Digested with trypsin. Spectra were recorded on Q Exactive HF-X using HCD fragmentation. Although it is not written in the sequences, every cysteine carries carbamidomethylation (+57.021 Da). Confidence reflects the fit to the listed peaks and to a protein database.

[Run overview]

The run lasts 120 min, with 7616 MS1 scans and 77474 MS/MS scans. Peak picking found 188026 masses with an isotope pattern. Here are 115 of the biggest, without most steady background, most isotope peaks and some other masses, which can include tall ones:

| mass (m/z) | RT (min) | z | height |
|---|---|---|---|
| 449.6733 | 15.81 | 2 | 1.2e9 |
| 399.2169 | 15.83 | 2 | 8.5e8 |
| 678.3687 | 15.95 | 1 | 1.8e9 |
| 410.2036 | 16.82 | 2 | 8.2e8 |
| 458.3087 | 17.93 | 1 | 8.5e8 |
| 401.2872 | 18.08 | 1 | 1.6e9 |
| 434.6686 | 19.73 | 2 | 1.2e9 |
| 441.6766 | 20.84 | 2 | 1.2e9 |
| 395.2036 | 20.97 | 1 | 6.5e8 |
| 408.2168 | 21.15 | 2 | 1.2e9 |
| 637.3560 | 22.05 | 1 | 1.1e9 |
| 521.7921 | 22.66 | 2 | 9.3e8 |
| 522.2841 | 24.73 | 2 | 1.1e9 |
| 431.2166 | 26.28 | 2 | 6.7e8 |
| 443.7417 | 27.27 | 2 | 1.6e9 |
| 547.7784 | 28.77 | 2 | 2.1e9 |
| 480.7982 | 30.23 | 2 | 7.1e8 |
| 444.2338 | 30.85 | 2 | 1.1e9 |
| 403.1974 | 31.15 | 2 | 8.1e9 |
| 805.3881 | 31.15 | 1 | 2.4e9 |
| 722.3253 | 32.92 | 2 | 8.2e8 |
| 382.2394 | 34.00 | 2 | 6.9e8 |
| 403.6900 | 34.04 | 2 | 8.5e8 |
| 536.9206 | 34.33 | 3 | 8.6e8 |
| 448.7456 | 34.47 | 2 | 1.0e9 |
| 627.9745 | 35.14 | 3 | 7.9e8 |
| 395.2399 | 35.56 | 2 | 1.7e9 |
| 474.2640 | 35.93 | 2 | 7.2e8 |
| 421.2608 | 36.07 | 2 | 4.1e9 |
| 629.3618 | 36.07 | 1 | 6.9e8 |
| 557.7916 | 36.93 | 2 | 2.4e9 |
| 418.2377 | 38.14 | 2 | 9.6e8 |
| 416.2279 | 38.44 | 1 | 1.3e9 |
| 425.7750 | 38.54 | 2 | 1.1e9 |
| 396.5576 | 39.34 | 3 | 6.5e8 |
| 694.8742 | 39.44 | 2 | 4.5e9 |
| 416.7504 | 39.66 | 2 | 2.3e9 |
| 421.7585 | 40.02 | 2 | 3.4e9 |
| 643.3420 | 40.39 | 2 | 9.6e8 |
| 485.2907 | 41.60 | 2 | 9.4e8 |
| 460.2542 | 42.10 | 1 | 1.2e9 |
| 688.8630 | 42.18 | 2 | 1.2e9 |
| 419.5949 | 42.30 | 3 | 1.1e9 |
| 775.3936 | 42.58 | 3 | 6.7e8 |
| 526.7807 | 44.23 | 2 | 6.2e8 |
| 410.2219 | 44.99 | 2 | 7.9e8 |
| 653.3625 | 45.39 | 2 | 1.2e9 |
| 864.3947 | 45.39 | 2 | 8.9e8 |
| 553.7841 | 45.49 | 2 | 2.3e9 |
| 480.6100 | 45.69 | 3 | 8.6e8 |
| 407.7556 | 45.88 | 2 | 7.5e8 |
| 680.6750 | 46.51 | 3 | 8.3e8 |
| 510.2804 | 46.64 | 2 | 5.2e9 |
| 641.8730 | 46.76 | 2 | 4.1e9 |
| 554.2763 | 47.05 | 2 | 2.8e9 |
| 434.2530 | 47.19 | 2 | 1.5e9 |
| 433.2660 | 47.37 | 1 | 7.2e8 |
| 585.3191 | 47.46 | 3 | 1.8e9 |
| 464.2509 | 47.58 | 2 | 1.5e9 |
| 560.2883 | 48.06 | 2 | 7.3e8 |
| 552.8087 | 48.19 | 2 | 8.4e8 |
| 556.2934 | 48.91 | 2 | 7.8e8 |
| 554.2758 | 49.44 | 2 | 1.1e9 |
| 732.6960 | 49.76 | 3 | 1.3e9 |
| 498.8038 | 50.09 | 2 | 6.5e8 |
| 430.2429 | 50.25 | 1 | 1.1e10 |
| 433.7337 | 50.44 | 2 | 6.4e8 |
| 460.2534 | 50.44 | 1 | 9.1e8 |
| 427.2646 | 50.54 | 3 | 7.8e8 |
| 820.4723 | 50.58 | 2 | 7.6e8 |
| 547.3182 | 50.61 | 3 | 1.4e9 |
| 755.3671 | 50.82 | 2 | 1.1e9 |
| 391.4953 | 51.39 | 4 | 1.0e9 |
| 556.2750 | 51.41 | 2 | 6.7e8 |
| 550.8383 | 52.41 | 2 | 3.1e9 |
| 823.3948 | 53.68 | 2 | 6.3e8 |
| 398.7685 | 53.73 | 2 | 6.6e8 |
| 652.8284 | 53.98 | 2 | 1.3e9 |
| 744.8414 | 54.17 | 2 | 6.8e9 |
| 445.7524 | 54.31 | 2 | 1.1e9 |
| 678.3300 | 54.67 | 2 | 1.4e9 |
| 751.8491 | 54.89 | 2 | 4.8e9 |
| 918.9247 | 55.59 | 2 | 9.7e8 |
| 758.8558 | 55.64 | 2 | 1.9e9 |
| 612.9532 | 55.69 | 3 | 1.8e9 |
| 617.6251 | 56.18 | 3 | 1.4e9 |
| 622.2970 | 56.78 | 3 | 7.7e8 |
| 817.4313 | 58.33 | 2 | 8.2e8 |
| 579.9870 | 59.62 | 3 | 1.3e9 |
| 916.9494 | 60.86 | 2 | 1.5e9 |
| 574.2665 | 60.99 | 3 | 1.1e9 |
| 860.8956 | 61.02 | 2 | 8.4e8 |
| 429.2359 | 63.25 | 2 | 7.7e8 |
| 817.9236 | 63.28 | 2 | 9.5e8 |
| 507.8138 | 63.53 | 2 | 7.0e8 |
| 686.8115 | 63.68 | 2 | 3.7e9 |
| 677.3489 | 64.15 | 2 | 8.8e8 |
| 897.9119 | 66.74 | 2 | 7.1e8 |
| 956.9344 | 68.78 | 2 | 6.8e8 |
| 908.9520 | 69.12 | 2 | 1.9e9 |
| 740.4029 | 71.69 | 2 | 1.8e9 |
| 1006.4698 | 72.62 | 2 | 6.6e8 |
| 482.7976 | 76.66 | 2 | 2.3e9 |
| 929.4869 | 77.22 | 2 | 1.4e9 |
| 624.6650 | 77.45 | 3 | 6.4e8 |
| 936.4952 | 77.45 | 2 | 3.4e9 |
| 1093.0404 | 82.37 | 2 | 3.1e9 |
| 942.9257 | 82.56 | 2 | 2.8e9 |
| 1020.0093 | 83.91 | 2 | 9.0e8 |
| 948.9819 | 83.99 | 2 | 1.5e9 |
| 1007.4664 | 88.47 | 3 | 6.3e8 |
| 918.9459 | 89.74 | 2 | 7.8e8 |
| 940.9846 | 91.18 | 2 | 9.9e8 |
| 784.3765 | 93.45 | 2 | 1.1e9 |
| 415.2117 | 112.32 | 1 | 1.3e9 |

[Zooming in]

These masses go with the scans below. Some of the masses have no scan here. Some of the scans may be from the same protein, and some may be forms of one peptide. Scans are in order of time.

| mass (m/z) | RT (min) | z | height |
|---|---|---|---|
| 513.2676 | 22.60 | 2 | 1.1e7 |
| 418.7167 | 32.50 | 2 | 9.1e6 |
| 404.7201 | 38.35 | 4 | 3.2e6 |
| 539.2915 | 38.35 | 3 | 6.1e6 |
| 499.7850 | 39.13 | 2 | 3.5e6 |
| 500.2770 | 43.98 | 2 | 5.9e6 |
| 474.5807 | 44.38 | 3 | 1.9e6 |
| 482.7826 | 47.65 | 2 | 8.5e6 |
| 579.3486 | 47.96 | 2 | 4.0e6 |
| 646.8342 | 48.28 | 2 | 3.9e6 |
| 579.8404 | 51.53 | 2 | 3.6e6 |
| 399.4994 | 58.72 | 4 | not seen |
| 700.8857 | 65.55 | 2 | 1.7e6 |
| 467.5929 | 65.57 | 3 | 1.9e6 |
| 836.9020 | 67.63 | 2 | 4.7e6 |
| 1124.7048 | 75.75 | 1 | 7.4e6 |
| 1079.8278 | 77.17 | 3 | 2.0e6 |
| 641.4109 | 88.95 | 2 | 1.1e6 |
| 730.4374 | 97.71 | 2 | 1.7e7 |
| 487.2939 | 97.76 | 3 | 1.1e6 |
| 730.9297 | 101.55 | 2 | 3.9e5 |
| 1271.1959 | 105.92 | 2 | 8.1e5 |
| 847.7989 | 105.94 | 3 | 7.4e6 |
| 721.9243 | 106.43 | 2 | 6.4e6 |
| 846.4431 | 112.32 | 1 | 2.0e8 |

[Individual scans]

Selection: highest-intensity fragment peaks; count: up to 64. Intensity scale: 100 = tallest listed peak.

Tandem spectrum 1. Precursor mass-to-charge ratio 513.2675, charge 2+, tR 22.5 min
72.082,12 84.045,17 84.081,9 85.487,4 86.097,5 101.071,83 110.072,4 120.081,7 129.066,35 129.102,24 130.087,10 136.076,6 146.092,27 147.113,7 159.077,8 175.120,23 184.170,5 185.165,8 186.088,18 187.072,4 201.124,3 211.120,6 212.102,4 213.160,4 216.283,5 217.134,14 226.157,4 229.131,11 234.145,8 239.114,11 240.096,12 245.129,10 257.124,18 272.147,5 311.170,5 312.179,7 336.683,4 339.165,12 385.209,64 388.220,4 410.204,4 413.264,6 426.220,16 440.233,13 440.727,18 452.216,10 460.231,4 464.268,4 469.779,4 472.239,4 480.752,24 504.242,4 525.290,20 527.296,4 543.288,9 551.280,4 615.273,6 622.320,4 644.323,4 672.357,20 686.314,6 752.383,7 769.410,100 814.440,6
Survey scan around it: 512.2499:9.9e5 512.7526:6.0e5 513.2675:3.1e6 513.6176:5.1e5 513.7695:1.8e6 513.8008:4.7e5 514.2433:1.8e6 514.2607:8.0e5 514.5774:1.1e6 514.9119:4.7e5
Proposed peptide: AGQPFVNHR (0.99)
Peak identities: 72.082 is imm V, 84.045 is imm Q-NH3, 101.071 is a2+, 110.072 is imm H, 120.081 is imm F, 129.066 is b2+, 175.120 is y1+, 186.088 is int GQ, 217.134 is int PF-CO, 229.131 is a3+, 239.114 is b3-H2O+, 240.096 is b3-NH3+, 245.129 is int PF, 257.124 is b3+, 312.179 is y2+, 336.683 is y5++, 385.209 is y6++, 426.220 is y3+, 440.727 is y7-NH3++, 525.290 is y4+, 672.357 is y5+, 752.383 is y6-NH3+, 769.410 is y6+

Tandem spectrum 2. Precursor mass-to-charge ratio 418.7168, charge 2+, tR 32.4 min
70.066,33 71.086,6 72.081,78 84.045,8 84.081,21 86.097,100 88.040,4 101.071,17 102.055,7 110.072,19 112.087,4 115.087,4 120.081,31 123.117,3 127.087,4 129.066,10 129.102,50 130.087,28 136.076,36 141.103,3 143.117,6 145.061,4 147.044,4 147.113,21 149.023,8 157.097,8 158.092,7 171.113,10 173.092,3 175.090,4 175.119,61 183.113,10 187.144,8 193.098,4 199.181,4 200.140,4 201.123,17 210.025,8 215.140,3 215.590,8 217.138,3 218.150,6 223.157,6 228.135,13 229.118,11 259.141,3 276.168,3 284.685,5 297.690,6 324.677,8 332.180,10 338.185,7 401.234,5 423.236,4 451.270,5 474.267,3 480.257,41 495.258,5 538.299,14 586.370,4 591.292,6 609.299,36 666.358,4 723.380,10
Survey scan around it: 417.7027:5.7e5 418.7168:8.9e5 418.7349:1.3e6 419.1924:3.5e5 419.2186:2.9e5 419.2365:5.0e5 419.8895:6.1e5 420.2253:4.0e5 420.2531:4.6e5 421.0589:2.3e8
Proposed peptide: AGVEGFTR (0.99)
Peak identities: 72.081 is imm V, 84.045 is imm E-H2O, 101.071 is a2+, 102.055 is imm E, 112.087 is imm R-NH3, 120.081 is imm F, 129.066 is b2+, 158.092 is y1-NH3+, 175.119 is y1+, 200.140 is a3+, 228.135 is b3+, 259.141 is y2-NH3+, 276.168 is y2+, 423.236 is y3+, 480.257 is y4+, 591.292 is y5-H2O+, 609.299 is y5+
Probable second peptide in the scan: LGQSLYR [z=2] - 171.113 is b2+, 338.185 is y2+, 451.270 is y3+, 538.299 is y4+, 666.358 is y5+, 723.380 is y6+

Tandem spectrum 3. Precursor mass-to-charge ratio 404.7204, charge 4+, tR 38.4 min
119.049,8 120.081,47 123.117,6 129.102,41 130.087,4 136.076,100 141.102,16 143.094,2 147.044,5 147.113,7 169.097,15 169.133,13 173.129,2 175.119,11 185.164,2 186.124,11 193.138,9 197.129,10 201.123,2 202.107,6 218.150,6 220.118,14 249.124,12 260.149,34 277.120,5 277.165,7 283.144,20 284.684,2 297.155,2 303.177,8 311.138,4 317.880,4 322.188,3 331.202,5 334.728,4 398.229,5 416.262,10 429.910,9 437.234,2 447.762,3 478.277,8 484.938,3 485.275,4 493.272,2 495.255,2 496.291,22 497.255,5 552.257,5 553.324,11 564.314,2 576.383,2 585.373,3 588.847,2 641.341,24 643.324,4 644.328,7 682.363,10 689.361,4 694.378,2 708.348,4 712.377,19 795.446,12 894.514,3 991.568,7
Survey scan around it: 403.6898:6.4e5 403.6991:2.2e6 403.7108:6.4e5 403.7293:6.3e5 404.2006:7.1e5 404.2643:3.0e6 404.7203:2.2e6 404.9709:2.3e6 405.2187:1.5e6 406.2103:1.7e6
Proposed peptide: YFEGKPVIEHIQR (0.99)
Peak identities: 120.081 is imm F, 136.076 is imm Y, 169.133 is int PV-CO, 175.119 is y1+, 186.124 is int GK, 197.129 is int PV, 249.124 is int FE-CO, 277.120 is int FE, 277.165 is y4++, 283.144 is a2+, 303.177 is y2+, 311.138 is b2+, 398.229 is y6++, 416.262 is y3+, 447.762 is y7++, 484.938 is y12+++, 485.275 is y12+++ iso1, 496.291 is y8++, 553.324 is y4+, 588.847 is y10++, 682.363 is y5+, 712.377 is b12-H2O++, 795.446 is y6+, 894.514 is y7+, 991.568 is y8+

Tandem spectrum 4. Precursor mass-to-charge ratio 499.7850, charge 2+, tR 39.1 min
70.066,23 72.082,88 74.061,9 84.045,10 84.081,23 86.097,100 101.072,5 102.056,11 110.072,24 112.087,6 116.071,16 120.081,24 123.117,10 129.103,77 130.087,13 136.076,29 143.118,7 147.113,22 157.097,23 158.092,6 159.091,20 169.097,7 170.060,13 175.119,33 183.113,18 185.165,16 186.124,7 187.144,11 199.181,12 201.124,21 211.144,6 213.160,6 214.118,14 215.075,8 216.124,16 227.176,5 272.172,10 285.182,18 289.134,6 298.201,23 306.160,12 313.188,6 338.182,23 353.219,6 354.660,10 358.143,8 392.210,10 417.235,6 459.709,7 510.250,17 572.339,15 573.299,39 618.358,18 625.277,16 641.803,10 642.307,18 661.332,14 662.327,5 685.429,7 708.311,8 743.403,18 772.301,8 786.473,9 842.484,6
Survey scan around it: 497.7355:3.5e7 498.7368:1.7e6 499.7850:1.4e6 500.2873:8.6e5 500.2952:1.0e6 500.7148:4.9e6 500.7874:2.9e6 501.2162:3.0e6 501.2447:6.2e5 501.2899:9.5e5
Proposed peptide: GVVGLPNGTGK (0.99)
Peak identities: 70.066 is imm P, 72.082 is imm V, 74.061 is imm T, 84.081 is imm K-NH3, 86.097 is imm L/I, 129.103 is a2+, 130.087 is y1-NH3+, 147.113 is y1+, 157.097 is b2+, 186.124 is y2-H2O+, 313.188 is b4+, 573.299 is y6+, 743.403 is y8+

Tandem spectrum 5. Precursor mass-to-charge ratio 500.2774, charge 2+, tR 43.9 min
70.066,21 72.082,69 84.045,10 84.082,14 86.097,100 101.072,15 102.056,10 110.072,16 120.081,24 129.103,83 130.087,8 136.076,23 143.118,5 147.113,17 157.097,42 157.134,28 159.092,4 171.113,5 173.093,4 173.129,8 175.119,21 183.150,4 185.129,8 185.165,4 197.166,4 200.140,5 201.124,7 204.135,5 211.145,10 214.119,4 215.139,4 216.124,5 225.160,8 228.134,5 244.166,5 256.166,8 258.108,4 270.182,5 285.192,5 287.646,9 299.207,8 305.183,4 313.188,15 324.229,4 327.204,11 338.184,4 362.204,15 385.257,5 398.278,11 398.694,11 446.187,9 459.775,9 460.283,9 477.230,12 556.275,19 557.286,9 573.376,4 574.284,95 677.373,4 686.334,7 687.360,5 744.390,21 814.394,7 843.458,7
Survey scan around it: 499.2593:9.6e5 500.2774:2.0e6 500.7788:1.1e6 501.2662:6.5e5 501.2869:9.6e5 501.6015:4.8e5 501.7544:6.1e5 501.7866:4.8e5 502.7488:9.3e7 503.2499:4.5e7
Relative to scan 4, this peptide measures about 0.98 Da heavier. Recurring here: scan 4's b2+, b4+ and y1+. Moved by the same mass: that scan's y6+ to 574.284, y8+ to 744.390.
Proposed peptide: GVVGLPN[+0.9840]GTGK (0.99)
Peak identities: 70.066 is imm P, 72.082 is imm V, 84.082 is imm K-NH3, 86.097 is imm L/I, 129.103 is a2+, 130.087 is y1-NH3+, 143.118 is int GL-CO, 147.113 is y1+, 157.097 is b2+, 171.113 is int GL, 183.150 is int LP-CO, 204.135 is y2+, 211.145 is int LP, 256.166 is b3+, 270.182 is int VGL, 285.192 is a4+, 287.646 is y6++, 305.183 is y3+, 313.188 is b4+, 362.204 is y4+, 477.230 is y5+, 556.275 is y6-H2O+, 574.284 is y6+, 744.390 is y8+, 843.458 is y9+

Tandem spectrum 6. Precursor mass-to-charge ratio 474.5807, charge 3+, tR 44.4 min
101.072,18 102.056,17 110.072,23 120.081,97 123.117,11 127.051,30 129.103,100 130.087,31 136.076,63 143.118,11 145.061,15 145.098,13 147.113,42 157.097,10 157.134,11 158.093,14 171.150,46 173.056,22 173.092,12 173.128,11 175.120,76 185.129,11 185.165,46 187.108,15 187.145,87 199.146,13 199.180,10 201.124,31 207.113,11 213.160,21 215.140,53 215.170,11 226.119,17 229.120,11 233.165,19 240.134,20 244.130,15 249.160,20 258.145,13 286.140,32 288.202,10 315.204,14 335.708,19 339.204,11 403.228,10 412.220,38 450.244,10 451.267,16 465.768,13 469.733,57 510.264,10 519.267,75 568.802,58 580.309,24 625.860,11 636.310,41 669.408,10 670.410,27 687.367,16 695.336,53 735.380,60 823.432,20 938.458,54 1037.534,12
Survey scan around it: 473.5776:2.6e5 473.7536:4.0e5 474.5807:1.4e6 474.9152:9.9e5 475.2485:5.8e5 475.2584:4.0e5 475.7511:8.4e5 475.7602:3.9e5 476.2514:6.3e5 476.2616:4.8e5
Proposed peptide: GDIVVDKDEYIR (0.99)
Peak identities: 102.056 is imm E, 136.076 is imm Y, 145.061 is a2+, 158.093 is y1-NH3+, 173.056 is b2+, 175.120 is y1+, 258.145 is a3+, 286.140 is b3+, 288.202 is y2+, 412.220 is y6++, 451.267 is y3+, 469.733 is y7++, 510.264 is y8-H2O++, 519.267 is y8++, 568.802 is y9++, 580.309 is y4+, 695.336 is y5+, 823.432 is y6+, 938.458 is y7+, 1037.534 is y8+

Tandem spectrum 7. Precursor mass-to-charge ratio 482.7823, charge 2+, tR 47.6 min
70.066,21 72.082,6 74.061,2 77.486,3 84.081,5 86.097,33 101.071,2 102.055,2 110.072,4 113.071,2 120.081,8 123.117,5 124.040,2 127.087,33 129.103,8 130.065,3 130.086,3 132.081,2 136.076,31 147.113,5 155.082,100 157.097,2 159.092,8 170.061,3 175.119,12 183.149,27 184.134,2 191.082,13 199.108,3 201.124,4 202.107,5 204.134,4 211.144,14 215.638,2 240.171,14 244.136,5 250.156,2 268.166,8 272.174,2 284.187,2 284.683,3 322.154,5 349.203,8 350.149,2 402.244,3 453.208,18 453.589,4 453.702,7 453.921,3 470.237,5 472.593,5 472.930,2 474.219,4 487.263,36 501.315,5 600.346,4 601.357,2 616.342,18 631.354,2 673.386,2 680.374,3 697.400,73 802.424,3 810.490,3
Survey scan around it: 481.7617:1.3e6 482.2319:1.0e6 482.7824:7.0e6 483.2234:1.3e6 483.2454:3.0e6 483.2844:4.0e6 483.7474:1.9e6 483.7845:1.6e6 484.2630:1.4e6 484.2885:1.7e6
Proposed peptide: GPIPLPTNR (0.99)
Peak identities: 70.066 is imm P, 74.061 is imm T, 86.097 is imm L/I, 127.087 is a2+, 155.082 is b2+, 175.119 is y1+, 183.149 is int PI-CO, 199.108 is int PT, 211.144 is int PI, 240.171 is a3+, 244.136 is y4++, 250.156 is b3-H2O+, 268.166 is b3+, 349.203 is y6++, 470.237 is y4-NH3+, 487.263 is y4+, 600.346 is y5+, 680.374 is y6-NH3+, 697.400 is y6+, 810.490 is y7+
Probable second peptide in the scan: YWDVVQR [z=2] - 350.149 is b2+, 402.244 is y3+, 501.315 is y4+, 616.342 is y5+, 802.424 is y6+

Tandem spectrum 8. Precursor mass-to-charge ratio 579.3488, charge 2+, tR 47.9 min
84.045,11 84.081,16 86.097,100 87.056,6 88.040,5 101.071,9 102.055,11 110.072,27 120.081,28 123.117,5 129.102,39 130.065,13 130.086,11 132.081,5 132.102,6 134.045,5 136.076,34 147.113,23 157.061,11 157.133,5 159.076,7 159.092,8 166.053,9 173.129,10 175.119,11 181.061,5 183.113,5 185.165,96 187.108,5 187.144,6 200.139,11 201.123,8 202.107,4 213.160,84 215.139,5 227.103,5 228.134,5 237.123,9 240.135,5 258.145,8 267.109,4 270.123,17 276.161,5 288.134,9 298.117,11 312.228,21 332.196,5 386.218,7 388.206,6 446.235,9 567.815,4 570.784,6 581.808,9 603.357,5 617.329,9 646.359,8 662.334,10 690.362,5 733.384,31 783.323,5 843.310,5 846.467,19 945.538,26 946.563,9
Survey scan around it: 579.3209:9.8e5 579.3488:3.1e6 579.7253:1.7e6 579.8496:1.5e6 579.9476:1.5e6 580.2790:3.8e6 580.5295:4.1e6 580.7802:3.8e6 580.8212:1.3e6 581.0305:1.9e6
Proposed peptide: VIVISSINGQK (0.99)
Peak identities: 84.045 is imm Q-NH3, 84.081 is imm K-NH3, 86.097 is imm L/I, 87.056 is imm N, 101.071 is imm Q, 129.102 is y1-H2O+, 130.086 is y1-NH3+, 147.113 is y1+, 173.129 is int IS-CO, 183.113 is int IS-H2O, 185.165 is a2+, 200.139 is int IN-CO, 201.123 is int IS, 213.160 is b2+, 228.134 is int IN, 258.145 is y2-NH3+, 312.228 is b3+, 332.196 is y3+, 446.235 is y4+, 646.359 is y6+, 733.384 is y7+, 846.467 is y8+, 945.538 is y9+

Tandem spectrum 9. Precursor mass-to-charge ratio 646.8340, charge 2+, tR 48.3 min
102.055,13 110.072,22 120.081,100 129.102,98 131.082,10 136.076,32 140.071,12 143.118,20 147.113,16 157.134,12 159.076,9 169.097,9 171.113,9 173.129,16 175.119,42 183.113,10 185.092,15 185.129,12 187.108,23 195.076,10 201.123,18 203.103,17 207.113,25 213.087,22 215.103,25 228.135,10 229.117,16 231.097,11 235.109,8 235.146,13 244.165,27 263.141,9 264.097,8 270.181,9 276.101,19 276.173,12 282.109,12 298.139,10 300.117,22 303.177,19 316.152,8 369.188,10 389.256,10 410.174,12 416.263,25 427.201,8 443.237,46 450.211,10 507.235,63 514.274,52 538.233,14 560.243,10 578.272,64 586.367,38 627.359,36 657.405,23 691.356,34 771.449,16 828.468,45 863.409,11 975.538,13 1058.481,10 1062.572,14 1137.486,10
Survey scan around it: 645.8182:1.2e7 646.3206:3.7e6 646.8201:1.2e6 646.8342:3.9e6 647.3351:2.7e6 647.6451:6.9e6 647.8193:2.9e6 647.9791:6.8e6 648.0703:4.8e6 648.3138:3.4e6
Proposed peptide: ETSFGNAGIIQR (0.99)
Peak identities: 102.055 is a1+, 120.081 is imm F, 175.119 is y1+, 203.103 is a2+, 213.087 is b2-H2O+, 231.097 is b2+, 300.117 is b3-H2O+, 303.177 is y2+, 416.263 is y3+, 586.367 is y5+, 657.405 is y6+, 771.449 is y7+, 828.468 is y8+, 975.538 is y9+, 1062.572 is y10+
Probable second peptide in the scan: VYM[+15.9949]QPASEGTGIIAGGAM[+15.9949]R [z=3] - 263.141 is b2+, 410.174 is b3+, 450.211 is y4+, 507.235 is y5+, 538.233 is b4+, 578.272 is y6+, 691.356 is y7+, 1137.486 is b11+

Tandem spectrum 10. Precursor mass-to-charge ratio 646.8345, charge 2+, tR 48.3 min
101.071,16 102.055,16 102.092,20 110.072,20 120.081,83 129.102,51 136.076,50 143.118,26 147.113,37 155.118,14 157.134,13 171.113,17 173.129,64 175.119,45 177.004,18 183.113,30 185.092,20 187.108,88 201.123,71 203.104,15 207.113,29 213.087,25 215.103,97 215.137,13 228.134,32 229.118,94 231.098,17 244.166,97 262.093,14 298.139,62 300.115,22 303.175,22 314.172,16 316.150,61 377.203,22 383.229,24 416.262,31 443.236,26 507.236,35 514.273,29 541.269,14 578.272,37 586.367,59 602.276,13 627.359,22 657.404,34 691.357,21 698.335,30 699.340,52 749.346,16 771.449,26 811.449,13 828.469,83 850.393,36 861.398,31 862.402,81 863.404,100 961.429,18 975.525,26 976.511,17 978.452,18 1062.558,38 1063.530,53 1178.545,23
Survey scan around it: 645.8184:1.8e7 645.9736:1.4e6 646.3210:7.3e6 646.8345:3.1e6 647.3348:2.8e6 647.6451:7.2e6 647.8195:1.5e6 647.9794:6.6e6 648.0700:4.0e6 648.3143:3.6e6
The same precursor as scan 9 and at about the same time. The peaks in common include that scan's y2+, y3+, y5+, y6+, y7+, y8+, y9+ and y10+.
Proposed peptide: ETSFGNAGIIQR (0.99)
Peak identities: 101.071 is imm Q, 102.055 is a1+, 120.081 is imm F, 175.119 is y1+, 203.104 is a2+, 213.087 is b2-H2O+, 231.098 is b2+, 300.115 is b3-H2O+, 303.175 is y2+, 416.262 is y3+, 586.367 is y5+, 657.404 is y6+, 771.449 is y7+, 811.449 is y8-NH3+, 828.469 is y8+, 975.525 is y9+, 1062.558 is y10+
Probable second peptide in the scan: LDSIYGTYTEK [z=2] - 147.113 is y1+, 229.118 is b2+, 316.150 is b3+, 377.203 is y3+, 698.335 is y6+, 861.398 is y7+

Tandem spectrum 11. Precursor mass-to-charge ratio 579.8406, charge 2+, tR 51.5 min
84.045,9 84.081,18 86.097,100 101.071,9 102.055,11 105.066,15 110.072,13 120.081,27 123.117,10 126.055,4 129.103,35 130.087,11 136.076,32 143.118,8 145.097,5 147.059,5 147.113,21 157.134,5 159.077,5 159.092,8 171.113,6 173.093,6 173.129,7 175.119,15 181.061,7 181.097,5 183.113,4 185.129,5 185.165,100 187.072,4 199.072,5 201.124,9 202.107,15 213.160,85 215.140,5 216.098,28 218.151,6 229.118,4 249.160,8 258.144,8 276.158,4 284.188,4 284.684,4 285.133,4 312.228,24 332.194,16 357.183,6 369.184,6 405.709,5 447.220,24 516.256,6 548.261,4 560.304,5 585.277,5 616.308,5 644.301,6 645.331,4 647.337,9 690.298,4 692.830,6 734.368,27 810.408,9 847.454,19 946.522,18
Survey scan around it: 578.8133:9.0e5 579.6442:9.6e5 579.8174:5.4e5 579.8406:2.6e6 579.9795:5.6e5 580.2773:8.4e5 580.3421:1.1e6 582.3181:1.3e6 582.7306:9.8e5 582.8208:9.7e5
Against scan 8, the neutral mass is about 0.98 Da heavier. Shared peaks include scan 8's b2+, b3+, y1+ and y3+. Moved by the same mass: that scan's y4+ to 447.220, y6+ to 647.337, y7+ to 734.368, y8+ to 847.454, y9+ to 946.522.
Proposed peptide: VIVISSIN[+0.9840]GQK (0.98)
Peak identities: 84.045 is imm Q-NH3, 84.081 is imm K-NH3, 86.097 is imm L/I, 101.071 is imm Q, 129.103 is y1-H2O+, 130.087 is y1-NH3+, 147.113 is y1+, 173.129 is int IS-CO, 183.113 is int IS-H2O, 185.165 is a2+, 201.124 is int IS, 213.160 is b2+, 229.118 is int IN[+0.9840], 258.144 is y2-NH3+, 312.228 is b3+, 332.194 is y3+, 447.220 is y4+, 560.304 is y5+, 647.337 is y6+, 734.368 is y7+, 847.454 is y8+, 946.522 is y9+

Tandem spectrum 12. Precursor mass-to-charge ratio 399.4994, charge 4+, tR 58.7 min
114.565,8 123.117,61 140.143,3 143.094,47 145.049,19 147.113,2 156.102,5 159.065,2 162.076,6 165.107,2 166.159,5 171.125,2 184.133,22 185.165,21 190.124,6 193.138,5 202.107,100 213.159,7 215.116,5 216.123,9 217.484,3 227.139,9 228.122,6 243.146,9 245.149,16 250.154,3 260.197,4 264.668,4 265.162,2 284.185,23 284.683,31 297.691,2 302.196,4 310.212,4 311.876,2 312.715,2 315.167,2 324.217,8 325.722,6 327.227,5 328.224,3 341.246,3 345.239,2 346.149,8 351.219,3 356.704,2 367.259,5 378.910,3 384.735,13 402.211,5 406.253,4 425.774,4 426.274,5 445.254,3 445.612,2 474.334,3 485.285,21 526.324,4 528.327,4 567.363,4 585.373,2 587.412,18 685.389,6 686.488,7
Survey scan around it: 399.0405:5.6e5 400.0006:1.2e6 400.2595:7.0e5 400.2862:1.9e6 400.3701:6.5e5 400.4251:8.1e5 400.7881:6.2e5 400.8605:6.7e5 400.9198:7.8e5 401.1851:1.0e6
Proposed peptide: AIGIVSADPLALTLLK (0.25)
Peak identities: 147.113 is y1+, 260.197 is y2+, 474.334 is y4+, 587.412 is y5+

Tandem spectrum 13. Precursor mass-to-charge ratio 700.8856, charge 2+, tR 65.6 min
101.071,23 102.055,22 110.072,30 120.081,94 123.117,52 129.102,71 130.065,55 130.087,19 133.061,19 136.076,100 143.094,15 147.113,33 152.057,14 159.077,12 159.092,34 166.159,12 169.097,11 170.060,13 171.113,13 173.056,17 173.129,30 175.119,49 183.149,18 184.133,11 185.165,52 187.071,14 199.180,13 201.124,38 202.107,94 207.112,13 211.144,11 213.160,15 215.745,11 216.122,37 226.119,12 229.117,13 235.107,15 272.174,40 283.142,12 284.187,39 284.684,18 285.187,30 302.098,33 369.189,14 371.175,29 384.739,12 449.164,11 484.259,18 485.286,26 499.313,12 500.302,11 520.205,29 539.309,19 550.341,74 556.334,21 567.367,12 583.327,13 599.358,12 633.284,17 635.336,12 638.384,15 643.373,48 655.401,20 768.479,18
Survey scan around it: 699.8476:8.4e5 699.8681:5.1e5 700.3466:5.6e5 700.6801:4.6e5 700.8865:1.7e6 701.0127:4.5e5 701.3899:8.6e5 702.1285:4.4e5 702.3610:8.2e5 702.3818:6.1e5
Proposed peptide: DADFALLVGARPR (0.99)
Peak identities: 120.081 is imm F, 159.077 is a2+, 175.119 is y1+, 187.071 is b2+, 272.174 is y2+, 302.098 is b3+, 384.739 is y7++, 449.164 is b4+, 499.313 is y4+, 520.205 is b5+, 539.309 is y5-NH3+, 550.341 is y10++, 556.334 is y5+, 633.284 is b6+, 638.384 is y6-NH3+, 643.373 is y12++, 655.401 is y6+, 768.479 is y7+

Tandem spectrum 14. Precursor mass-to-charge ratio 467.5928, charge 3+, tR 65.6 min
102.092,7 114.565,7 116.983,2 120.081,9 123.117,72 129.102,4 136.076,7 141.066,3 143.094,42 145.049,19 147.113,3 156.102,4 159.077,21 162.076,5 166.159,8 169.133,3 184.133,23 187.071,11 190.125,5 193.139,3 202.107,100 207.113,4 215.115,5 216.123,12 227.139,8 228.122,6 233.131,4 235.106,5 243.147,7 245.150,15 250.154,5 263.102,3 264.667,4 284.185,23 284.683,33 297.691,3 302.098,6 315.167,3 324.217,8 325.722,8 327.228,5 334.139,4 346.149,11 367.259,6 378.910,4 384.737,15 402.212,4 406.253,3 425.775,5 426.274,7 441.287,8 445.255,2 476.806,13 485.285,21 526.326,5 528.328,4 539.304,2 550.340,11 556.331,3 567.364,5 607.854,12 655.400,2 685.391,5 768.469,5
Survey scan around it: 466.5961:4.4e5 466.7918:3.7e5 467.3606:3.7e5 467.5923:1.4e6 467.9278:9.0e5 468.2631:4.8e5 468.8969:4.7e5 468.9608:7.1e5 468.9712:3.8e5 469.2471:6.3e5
Same neutral mass as scan 13, in a different charge state and at about the same time. Recurring here: scan 13's b2+, b3+, y5+, y6+ and y10++.
Proposed peptide: DADFALLVGARPR (0.99)
Peak identities: 120.081 is imm F, 159.077 is a2+, 187.071 is b2+, 302.098 is b3+, 441.287 is y8++, 476.806 is y9++, 539.304 is y5-NH3+, 550.340 is y10++, 556.331 is y5+, 607.854 is y11++, 655.400 is y6+

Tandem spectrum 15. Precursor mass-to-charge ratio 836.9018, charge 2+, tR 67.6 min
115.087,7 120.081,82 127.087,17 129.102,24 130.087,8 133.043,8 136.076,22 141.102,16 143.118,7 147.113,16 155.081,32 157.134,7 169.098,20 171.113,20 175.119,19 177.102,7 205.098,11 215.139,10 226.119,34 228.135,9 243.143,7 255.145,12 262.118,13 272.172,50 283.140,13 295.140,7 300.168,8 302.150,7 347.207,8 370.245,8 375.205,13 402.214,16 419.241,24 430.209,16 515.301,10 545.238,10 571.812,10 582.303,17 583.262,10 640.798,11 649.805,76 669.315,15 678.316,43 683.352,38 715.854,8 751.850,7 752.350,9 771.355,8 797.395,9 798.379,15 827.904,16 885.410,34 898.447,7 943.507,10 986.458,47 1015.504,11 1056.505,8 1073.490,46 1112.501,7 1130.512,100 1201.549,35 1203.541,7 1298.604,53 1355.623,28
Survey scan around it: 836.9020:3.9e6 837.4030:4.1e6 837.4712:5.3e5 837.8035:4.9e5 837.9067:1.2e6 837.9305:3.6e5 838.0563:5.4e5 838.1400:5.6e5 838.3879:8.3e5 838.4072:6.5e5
Proposed peptide: IGFGPAGSTSDTYFPR (0.99)
Peak identities: 120.081 is imm F, 127.087 is int GP-CO, 136.076 is imm Y, 141.102 is int PA-CO, 143.118 is a2+, 155.081 is int GP, 169.098 is int PA, 171.113 is b2+, 175.119 is y1+, 177.102 is int GF-CO, 205.098 is int GF, 226.119 is int GPA, 255.145 is y2-NH3+, 262.118 is int GFG, 272.172 is y2+, 283.140 is int GPAG, 300.168 is b3-H2O+, 302.150 is int FGP, 347.207 is a4+, 375.205 is b4+, 402.214 is y3-NH3+, 419.241 is y3+, 582.303 is y4+, 640.798 is y12-H2O++, 649.805 is y12++, 669.315 is y13-H2O++, 678.316 is y13++, 683.352 is y5+, 751.850 is y14++, 752.350 is y14++ iso1, 771.355 is y15-H2O++, 798.379 is y6+, 827.904 is precursor-H2O++, 885.410 is y7+, 986.458 is y8+, 1073.490 is y9+, 1112.501 is y10-H2O+, 1130.512 is y10+, 1201.549 is y11+, 1298.604 is y12+, 1355.623 is y13+

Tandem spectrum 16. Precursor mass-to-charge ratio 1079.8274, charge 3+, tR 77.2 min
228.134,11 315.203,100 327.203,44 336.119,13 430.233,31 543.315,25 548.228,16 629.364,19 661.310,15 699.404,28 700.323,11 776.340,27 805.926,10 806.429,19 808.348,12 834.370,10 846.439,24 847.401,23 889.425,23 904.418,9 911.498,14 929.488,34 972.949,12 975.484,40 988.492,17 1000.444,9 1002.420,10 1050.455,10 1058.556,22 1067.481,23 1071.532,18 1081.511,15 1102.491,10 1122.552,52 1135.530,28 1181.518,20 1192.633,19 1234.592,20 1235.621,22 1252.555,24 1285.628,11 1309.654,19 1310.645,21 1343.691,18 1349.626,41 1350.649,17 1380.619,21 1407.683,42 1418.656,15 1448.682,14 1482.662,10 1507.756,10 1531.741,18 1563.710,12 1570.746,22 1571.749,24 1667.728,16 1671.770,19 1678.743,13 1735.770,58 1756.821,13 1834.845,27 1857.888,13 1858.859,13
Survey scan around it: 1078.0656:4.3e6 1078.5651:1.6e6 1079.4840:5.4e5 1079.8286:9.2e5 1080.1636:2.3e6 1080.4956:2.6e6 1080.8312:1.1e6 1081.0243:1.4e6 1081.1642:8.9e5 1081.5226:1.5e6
Proposed peptide: VKDGEGNFGYNAQTGEFGDLFEM[+31.9898]GVLDPAK (0.35)
Peak identities: 315.203 is y3+, 430.233 is y4+, 543.315 is y5+, 699.404 is y7+, 700.323 is b7+, 834.370 is b16++, 847.401 is b8+, 904.418 is b9+, 1067.481 is b10+, 1181.518 is b11+, 1234.592 is y11-NH3+, 1252.555 is b12+, 1349.626 is y12-NH3+, 1380.619 is b13+, 1570.746 is y14+, 1571.749 is y14+ iso1, 1667.728 is b16+, 1756.821 is y16+

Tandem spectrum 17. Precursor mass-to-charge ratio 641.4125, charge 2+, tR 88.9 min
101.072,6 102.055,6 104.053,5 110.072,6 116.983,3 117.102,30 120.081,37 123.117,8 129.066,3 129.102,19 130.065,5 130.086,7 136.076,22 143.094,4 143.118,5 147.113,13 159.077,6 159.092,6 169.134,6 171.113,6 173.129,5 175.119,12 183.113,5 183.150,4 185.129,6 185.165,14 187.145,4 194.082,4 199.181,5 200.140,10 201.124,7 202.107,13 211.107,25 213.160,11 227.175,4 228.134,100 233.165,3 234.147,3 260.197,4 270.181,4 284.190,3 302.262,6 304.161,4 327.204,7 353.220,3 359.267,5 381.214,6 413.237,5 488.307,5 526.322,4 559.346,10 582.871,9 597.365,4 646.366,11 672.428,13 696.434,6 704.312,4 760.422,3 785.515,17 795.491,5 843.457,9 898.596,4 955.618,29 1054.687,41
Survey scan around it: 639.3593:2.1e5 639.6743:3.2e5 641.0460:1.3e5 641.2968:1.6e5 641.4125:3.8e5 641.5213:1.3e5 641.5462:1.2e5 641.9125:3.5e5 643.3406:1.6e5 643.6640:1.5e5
Proposed peptide: VQVGLLLAEVIK (0.99)
Peak identities: 101.072 is imm Q, 102.055 is imm E, 129.102 is y1-H2O+, 130.086 is y1-NH3+, 143.118 is int GL-CO, 147.113 is y1+, 171.113 is int GL, 185.129 is int LA, 185.165 is int VI-CO, 199.181 is int LL-CO, 200.140 is a2+, 211.107 is b2-NH3+, 213.160 is int VI, 227.175 is int LL, 228.134 is b2+, 260.197 is y2+, 270.181 is int VGL, 327.204 is b3+, 359.267 is y3+, 413.237 is int LAEV, 488.307 is y4+, 559.346 is y5+, 582.871 is y11-H2O++, 672.428 is y6+, 785.515 is y7+, 898.596 is y8+, 955.618 is y9+, 1054.687 is y10+

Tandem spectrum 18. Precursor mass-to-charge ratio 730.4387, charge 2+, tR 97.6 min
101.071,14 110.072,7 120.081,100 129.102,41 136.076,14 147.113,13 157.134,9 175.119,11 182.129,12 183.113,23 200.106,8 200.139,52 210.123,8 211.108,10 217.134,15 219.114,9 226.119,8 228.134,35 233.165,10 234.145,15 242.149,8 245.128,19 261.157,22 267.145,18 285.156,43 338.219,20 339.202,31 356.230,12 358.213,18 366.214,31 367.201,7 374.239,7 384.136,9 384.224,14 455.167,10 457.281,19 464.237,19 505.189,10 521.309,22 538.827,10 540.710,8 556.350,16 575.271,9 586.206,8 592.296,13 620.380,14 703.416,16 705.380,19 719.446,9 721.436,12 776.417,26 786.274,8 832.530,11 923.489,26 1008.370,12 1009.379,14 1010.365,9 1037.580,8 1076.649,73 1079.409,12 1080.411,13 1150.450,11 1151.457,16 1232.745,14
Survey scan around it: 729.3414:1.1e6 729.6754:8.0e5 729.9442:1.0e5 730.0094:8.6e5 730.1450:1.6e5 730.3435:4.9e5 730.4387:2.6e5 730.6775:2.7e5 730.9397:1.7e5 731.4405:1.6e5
Proposed peptide: QVGVPFIVVFLNK (0.99)
Peak identities: 101.071 is a1+, 120.081 is imm F, 129.102 is y1-H2O+, 147.113 is y1+, 200.139 is a2+, 210.123 is b2-H2O+, 211.108 is b2-NH3+, 217.134 is int PF-CO, 228.134 is b2+, 245.128 is int PF, 261.157 is y2+, 267.145 is b3-H2O+, 285.156 is b3+, 356.230 is y3-H2O+, 358.213 is int PFI, 366.214 is b4-H2O+, 367.201 is b4-NH3+, 374.239 is y3+, 384.224 is b4+, 457.281 is int VPFI, 521.309 is y4+, 538.827 is y9++, 556.350 is int PFIVV, 620.380 is y5+, 703.416 is int PFIVVF, 719.446 is y6+, 721.436 is precursor-H2O++, 832.530 is y7+, 1076.649 is y9+, 1232.745 is y11+
Probable second peptide in the scan: DMHAMSMFGAALFALQTESK [z=3] - 234.145 is y2+, 384.136 is b3+, 464.237 is y4+, 592.296 is y5+, 705.380 is y6+, 776.417 is y7+, 923.489 is y8+, 1008.370 is b9+, 1079.409 is b10+, 1150.450 is b11+

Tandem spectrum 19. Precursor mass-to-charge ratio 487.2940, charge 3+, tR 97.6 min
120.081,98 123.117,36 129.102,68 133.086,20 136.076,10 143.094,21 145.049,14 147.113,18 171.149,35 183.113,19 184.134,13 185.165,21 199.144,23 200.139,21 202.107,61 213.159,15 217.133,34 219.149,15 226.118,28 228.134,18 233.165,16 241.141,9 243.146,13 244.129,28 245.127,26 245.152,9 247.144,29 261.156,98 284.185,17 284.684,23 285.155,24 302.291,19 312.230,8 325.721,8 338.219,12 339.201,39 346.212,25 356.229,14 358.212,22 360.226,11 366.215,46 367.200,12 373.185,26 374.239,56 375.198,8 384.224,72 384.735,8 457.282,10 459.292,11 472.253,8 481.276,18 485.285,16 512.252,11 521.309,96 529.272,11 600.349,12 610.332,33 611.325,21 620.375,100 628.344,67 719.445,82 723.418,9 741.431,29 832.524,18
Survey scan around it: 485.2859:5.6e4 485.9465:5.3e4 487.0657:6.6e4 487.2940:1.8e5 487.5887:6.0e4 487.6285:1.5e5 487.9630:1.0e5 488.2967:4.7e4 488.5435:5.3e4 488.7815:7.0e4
The same neutral mass as scan 18, at another charge and at about the same time. Shared peaks include that scan's b4+, y1+, y2+, y3+, y4+, y5+, y6+ and y7+.
Proposed peptide: QVGVPFIVVFLNK (0.99)
Peak identities: 120.081 is imm F, 129.102 is y1-H2O+, 147.113 is y1+, 171.149 is int VV-CO, 185.165 is int IV-CO, 199.144 is int VV, 200.139 is a2+, 213.159 is int IV, 217.133 is int PF-CO, 219.149 is int VF-CO, 228.134 is b2+, 243.146 is y2-H2O+, 244.129 is y2-NH3+, 245.127 is int PF, 247.144 is int VF, 261.156 is y2+, 285.155 is b3+, 312.230 is int IVV, 346.212 is int VVF, 356.229 is y3-H2O+, 358.212 is int PFI, 360.226 is y6++, 366.215 is b4-H2O+, 367.200 is b4-NH3+, 374.239 is y3+, 384.224 is b4+, 457.282 is int VPFI, 481.276 is b5+, 521.309 is y4+, 600.349 is a6+, 610.332 is b6-H2O+, 620.375 is y5+, 628.344 is b6+, 719.445 is y6+, 723.418 is b7-H2O+, 741.431 is b7+, 832.524 is y7+

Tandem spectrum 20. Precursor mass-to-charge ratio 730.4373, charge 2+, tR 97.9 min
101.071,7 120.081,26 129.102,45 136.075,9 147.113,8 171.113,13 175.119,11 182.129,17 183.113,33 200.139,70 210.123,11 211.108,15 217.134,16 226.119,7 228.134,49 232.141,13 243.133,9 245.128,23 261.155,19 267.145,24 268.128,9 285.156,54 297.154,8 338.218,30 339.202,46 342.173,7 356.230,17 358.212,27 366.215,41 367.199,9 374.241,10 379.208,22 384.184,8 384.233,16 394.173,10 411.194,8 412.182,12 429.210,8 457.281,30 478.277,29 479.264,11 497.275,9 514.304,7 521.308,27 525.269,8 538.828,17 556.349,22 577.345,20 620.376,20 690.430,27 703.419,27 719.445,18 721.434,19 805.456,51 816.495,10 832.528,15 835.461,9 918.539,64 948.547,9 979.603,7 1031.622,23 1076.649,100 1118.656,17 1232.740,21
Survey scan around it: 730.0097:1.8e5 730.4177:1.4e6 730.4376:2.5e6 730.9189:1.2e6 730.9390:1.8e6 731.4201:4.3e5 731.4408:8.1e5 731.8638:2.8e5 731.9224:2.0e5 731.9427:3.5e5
Same neutral mass as scan 19, in a different charge state and at about the same time. Recurring here: scan 19's b3+, y1+, y2+, y3+, y4+, y5+, y6+ and y7+.
Proposed peptide: QVGVPFIVVFLNK (0.99)
Peak identities: 101.071 is a1+, 120.081 is imm F, 129.102 is y1-H2O+, 147.113 is y1+, 200.139 is a2+, 210.123 is b2-H2O+, 211.108 is b2-NH3+, 217.134 is int PF-CO, 228.134 is b2+, 245.128 is int PF, 261.155 is y2+, 267.145 is b3-H2O+, 268.128 is b3-NH3+, 285.156 is b3+, 356.230 is y3-H2O+, 358.212 is int PFI, 366.215 is b4-H2O+, 367.199 is b4-NH3+, 374.241 is y3+, 457.281 is int VPFI, 521.308 is y4+, 538.828 is y9++, 556.349 is int PFIVV, 620.376 is y5+, 703.419 is int PFIVVF, 719.445 is y6+, 721.434 is precursor-H2O++, 832.528 is y7+, 979.603 is y8+, 1076.649 is y9+, 1232.740 is y11+

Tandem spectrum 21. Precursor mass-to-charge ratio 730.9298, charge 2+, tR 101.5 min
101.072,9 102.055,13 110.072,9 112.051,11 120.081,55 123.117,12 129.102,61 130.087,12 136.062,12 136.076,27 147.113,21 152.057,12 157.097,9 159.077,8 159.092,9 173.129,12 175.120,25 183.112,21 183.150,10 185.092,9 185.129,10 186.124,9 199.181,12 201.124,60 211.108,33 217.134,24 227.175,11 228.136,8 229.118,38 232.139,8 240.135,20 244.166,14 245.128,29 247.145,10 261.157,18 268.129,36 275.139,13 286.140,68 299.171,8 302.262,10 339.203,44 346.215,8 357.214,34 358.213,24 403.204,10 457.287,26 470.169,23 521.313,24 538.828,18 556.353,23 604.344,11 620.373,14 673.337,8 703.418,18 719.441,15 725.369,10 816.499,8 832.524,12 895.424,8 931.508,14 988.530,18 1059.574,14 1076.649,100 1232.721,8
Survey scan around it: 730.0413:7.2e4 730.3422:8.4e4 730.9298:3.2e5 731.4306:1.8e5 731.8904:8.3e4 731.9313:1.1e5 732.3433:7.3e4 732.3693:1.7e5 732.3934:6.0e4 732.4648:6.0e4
Compared with scan 18, this peptide measures about 0.98 Da heavier. The peaks in common include that scan's y2+, y4+, y5+, y6+, y7+, y9+, y9++ and y11+. Moved by the same mass: scan 18's b2+ to 229.118, b3+ to 286.140.
Proposed peptide: Q[+0.9840]VGVPFIVVFLNK (0.99)
Peak identities: 102.055 is a1+, 120.081 is imm F, 129.102 is y1-H2O+, 130.087 is y1-NH3+, 147.113 is y1+, 157.097 is int VG, 201.124 is a2+, 211.108 is b2-H2O+, 217.134 is int PF-CO, 228.136 is int LN, 229.118 is b2+, 245.128 is int PF, 247.145 is int VF, 261.157 is y2+, 268.129 is b3-H2O+, 286.140 is b3+, 346.215 is int VVF, 357.214 is y3-NH3+, 358.213 is int PFI, 521.313 is y4+, 538.828 is y9++, 556.353 is int PFIVV, 620.373 is y5+, 703.418 is int PFIVVF, 719.441 is y6+, 832.524 is y7+, 1076.649 is y9+, 1232.721 is y11+

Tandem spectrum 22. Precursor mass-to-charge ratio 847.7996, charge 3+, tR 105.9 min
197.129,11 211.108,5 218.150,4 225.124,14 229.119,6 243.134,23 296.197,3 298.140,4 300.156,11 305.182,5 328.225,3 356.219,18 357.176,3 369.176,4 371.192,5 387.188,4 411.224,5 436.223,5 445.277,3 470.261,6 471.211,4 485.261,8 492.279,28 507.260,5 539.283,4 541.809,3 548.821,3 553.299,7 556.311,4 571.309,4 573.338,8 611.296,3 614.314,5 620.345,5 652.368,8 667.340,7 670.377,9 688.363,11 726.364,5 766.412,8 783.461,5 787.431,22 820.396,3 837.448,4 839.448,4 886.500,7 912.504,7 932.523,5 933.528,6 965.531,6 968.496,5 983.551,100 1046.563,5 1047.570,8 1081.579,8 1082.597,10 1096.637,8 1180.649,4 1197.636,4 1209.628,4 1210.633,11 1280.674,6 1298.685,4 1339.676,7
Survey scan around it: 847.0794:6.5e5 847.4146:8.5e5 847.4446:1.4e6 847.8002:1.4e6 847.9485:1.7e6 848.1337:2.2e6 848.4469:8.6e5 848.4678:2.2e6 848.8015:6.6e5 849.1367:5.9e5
Proposed peptide: LGAEVTVLEALDKFLPAADEQIAK (0.90)
Peak identities: 218.150 is y2+, 300.156 is int AEV, 357.176 is int GAEV, 371.192 is b4+, 470.261 is b5+, 553.299 is b6-H2O+, 571.309 is b6+, 652.368 is b7-H2O+, 670.377 is b7+, 783.461 is b8+, 912.504 is b9+, 965.531 is b10-H2O+

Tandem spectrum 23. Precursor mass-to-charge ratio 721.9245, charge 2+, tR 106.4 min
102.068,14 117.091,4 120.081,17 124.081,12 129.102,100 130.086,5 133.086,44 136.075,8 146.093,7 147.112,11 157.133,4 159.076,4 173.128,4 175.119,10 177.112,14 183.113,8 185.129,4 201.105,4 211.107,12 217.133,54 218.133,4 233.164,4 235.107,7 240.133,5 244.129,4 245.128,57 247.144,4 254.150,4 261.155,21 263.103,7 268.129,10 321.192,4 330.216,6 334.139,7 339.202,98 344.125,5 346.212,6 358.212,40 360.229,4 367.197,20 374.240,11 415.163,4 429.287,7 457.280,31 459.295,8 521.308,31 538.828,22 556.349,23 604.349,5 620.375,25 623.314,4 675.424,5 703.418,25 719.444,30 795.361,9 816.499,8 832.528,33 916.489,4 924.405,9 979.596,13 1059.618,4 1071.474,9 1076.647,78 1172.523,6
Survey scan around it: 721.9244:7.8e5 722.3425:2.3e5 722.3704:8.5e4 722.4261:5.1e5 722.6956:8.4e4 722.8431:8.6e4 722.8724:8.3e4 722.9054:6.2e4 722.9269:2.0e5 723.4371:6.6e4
Relative to scan 20, this peptide measures about 17.03 Da lighter. The peaks in common include that scan's y3+, y4+, y5+, y6+, y7+, y8+, y9+ and y9++. Shifted by that mass: scan 20's b2+ to 211.107, b3+ to 268.129.
Proposed peptide: [-17.0265]-QVGVPFIVVFLNK (0.99)
Peak identities: 120.081 is imm F, 129.102 is y1-H2O+, 130.086 is y1-NH3+, 147.112 is y1+, 183.113 is a2+, 211.107 is b2+, 240.133 is a3+, 244.129 is y2-NH3+, 254.150 is int GVP, 261.155 is y2+, 268.129 is b3+, 339.202 is a4+, 346.212 is int VVF, 358.212 is int PFI, 360.229 is y6++, 367.197 is b4+, 374.240 is y3+, 457.280 is int VPFI, 459.295 is int FIVV, 521.308 is y4+, 538.828 is y9++, 556.349 is int PFIVV, 620.375 is y5+, 703.418 is int PFIVVF, 719.444 is y6+, 832.528 is y7+, 979.596 is y8+, 1059.618 is y9-NH3+, 1076.647 is y9+
Probable second peptide in the scan: GTLTFEGDATFER [z=2] - 159.076 is b2+, 175.119 is y1+, 623.314 is y5+, 795.361 is y7+, 924.405 is y8+, 1071.474 is y9+, 1172.523 is y10+

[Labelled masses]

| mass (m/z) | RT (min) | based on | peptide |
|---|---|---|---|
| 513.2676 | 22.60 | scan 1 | AGQPFVNHR |
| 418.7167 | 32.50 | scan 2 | AGVEGFTR |
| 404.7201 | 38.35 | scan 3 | YFEGKPVIEHIQR |
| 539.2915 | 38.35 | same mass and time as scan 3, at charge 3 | YFEGKPVIEHIQR |
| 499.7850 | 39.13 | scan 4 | GVVGLPNGTGK |
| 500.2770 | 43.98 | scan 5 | GVVGLPN[+0.9840]GTGK |
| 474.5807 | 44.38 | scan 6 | GDIVVDKDEYIR |
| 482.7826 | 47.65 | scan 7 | GPIPLPTNR |
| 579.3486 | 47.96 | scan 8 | VIVISSINGQK |
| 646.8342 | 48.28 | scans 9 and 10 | ETSFGNAGIIQR |
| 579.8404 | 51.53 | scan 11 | VIVISSIN[+0.9840]GQK |
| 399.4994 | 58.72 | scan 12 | AIGIVSADPLALTLLK (only a guess) |
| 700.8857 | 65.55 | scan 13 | DADFALLVGARPR |
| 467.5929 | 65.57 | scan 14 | DADFALLVGARPR |
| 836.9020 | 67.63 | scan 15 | IGFGPAGSTSDTYFPR |
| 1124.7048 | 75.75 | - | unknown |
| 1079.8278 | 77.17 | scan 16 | VKDGEGNFGYNAQTGEFGDLFEM[+31.9898]GVLDPAK (only a guess) |
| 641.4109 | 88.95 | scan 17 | VQVGLLLAEVIK |
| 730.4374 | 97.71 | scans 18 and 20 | QVGVPFIVVFLNK |
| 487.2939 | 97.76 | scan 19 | QVGVPFIVVFLNK |
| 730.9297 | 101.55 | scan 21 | Q[+0.9840]VGVPFIVVFLNK |
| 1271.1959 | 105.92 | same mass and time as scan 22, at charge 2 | LGAEVTVLEALDKFLPAADEQIAK |
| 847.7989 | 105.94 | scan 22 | LGAEVTVLEALDKFLPAADEQIAK |
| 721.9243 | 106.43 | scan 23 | [-17.0265]-QVGVPFIVVFLNK |
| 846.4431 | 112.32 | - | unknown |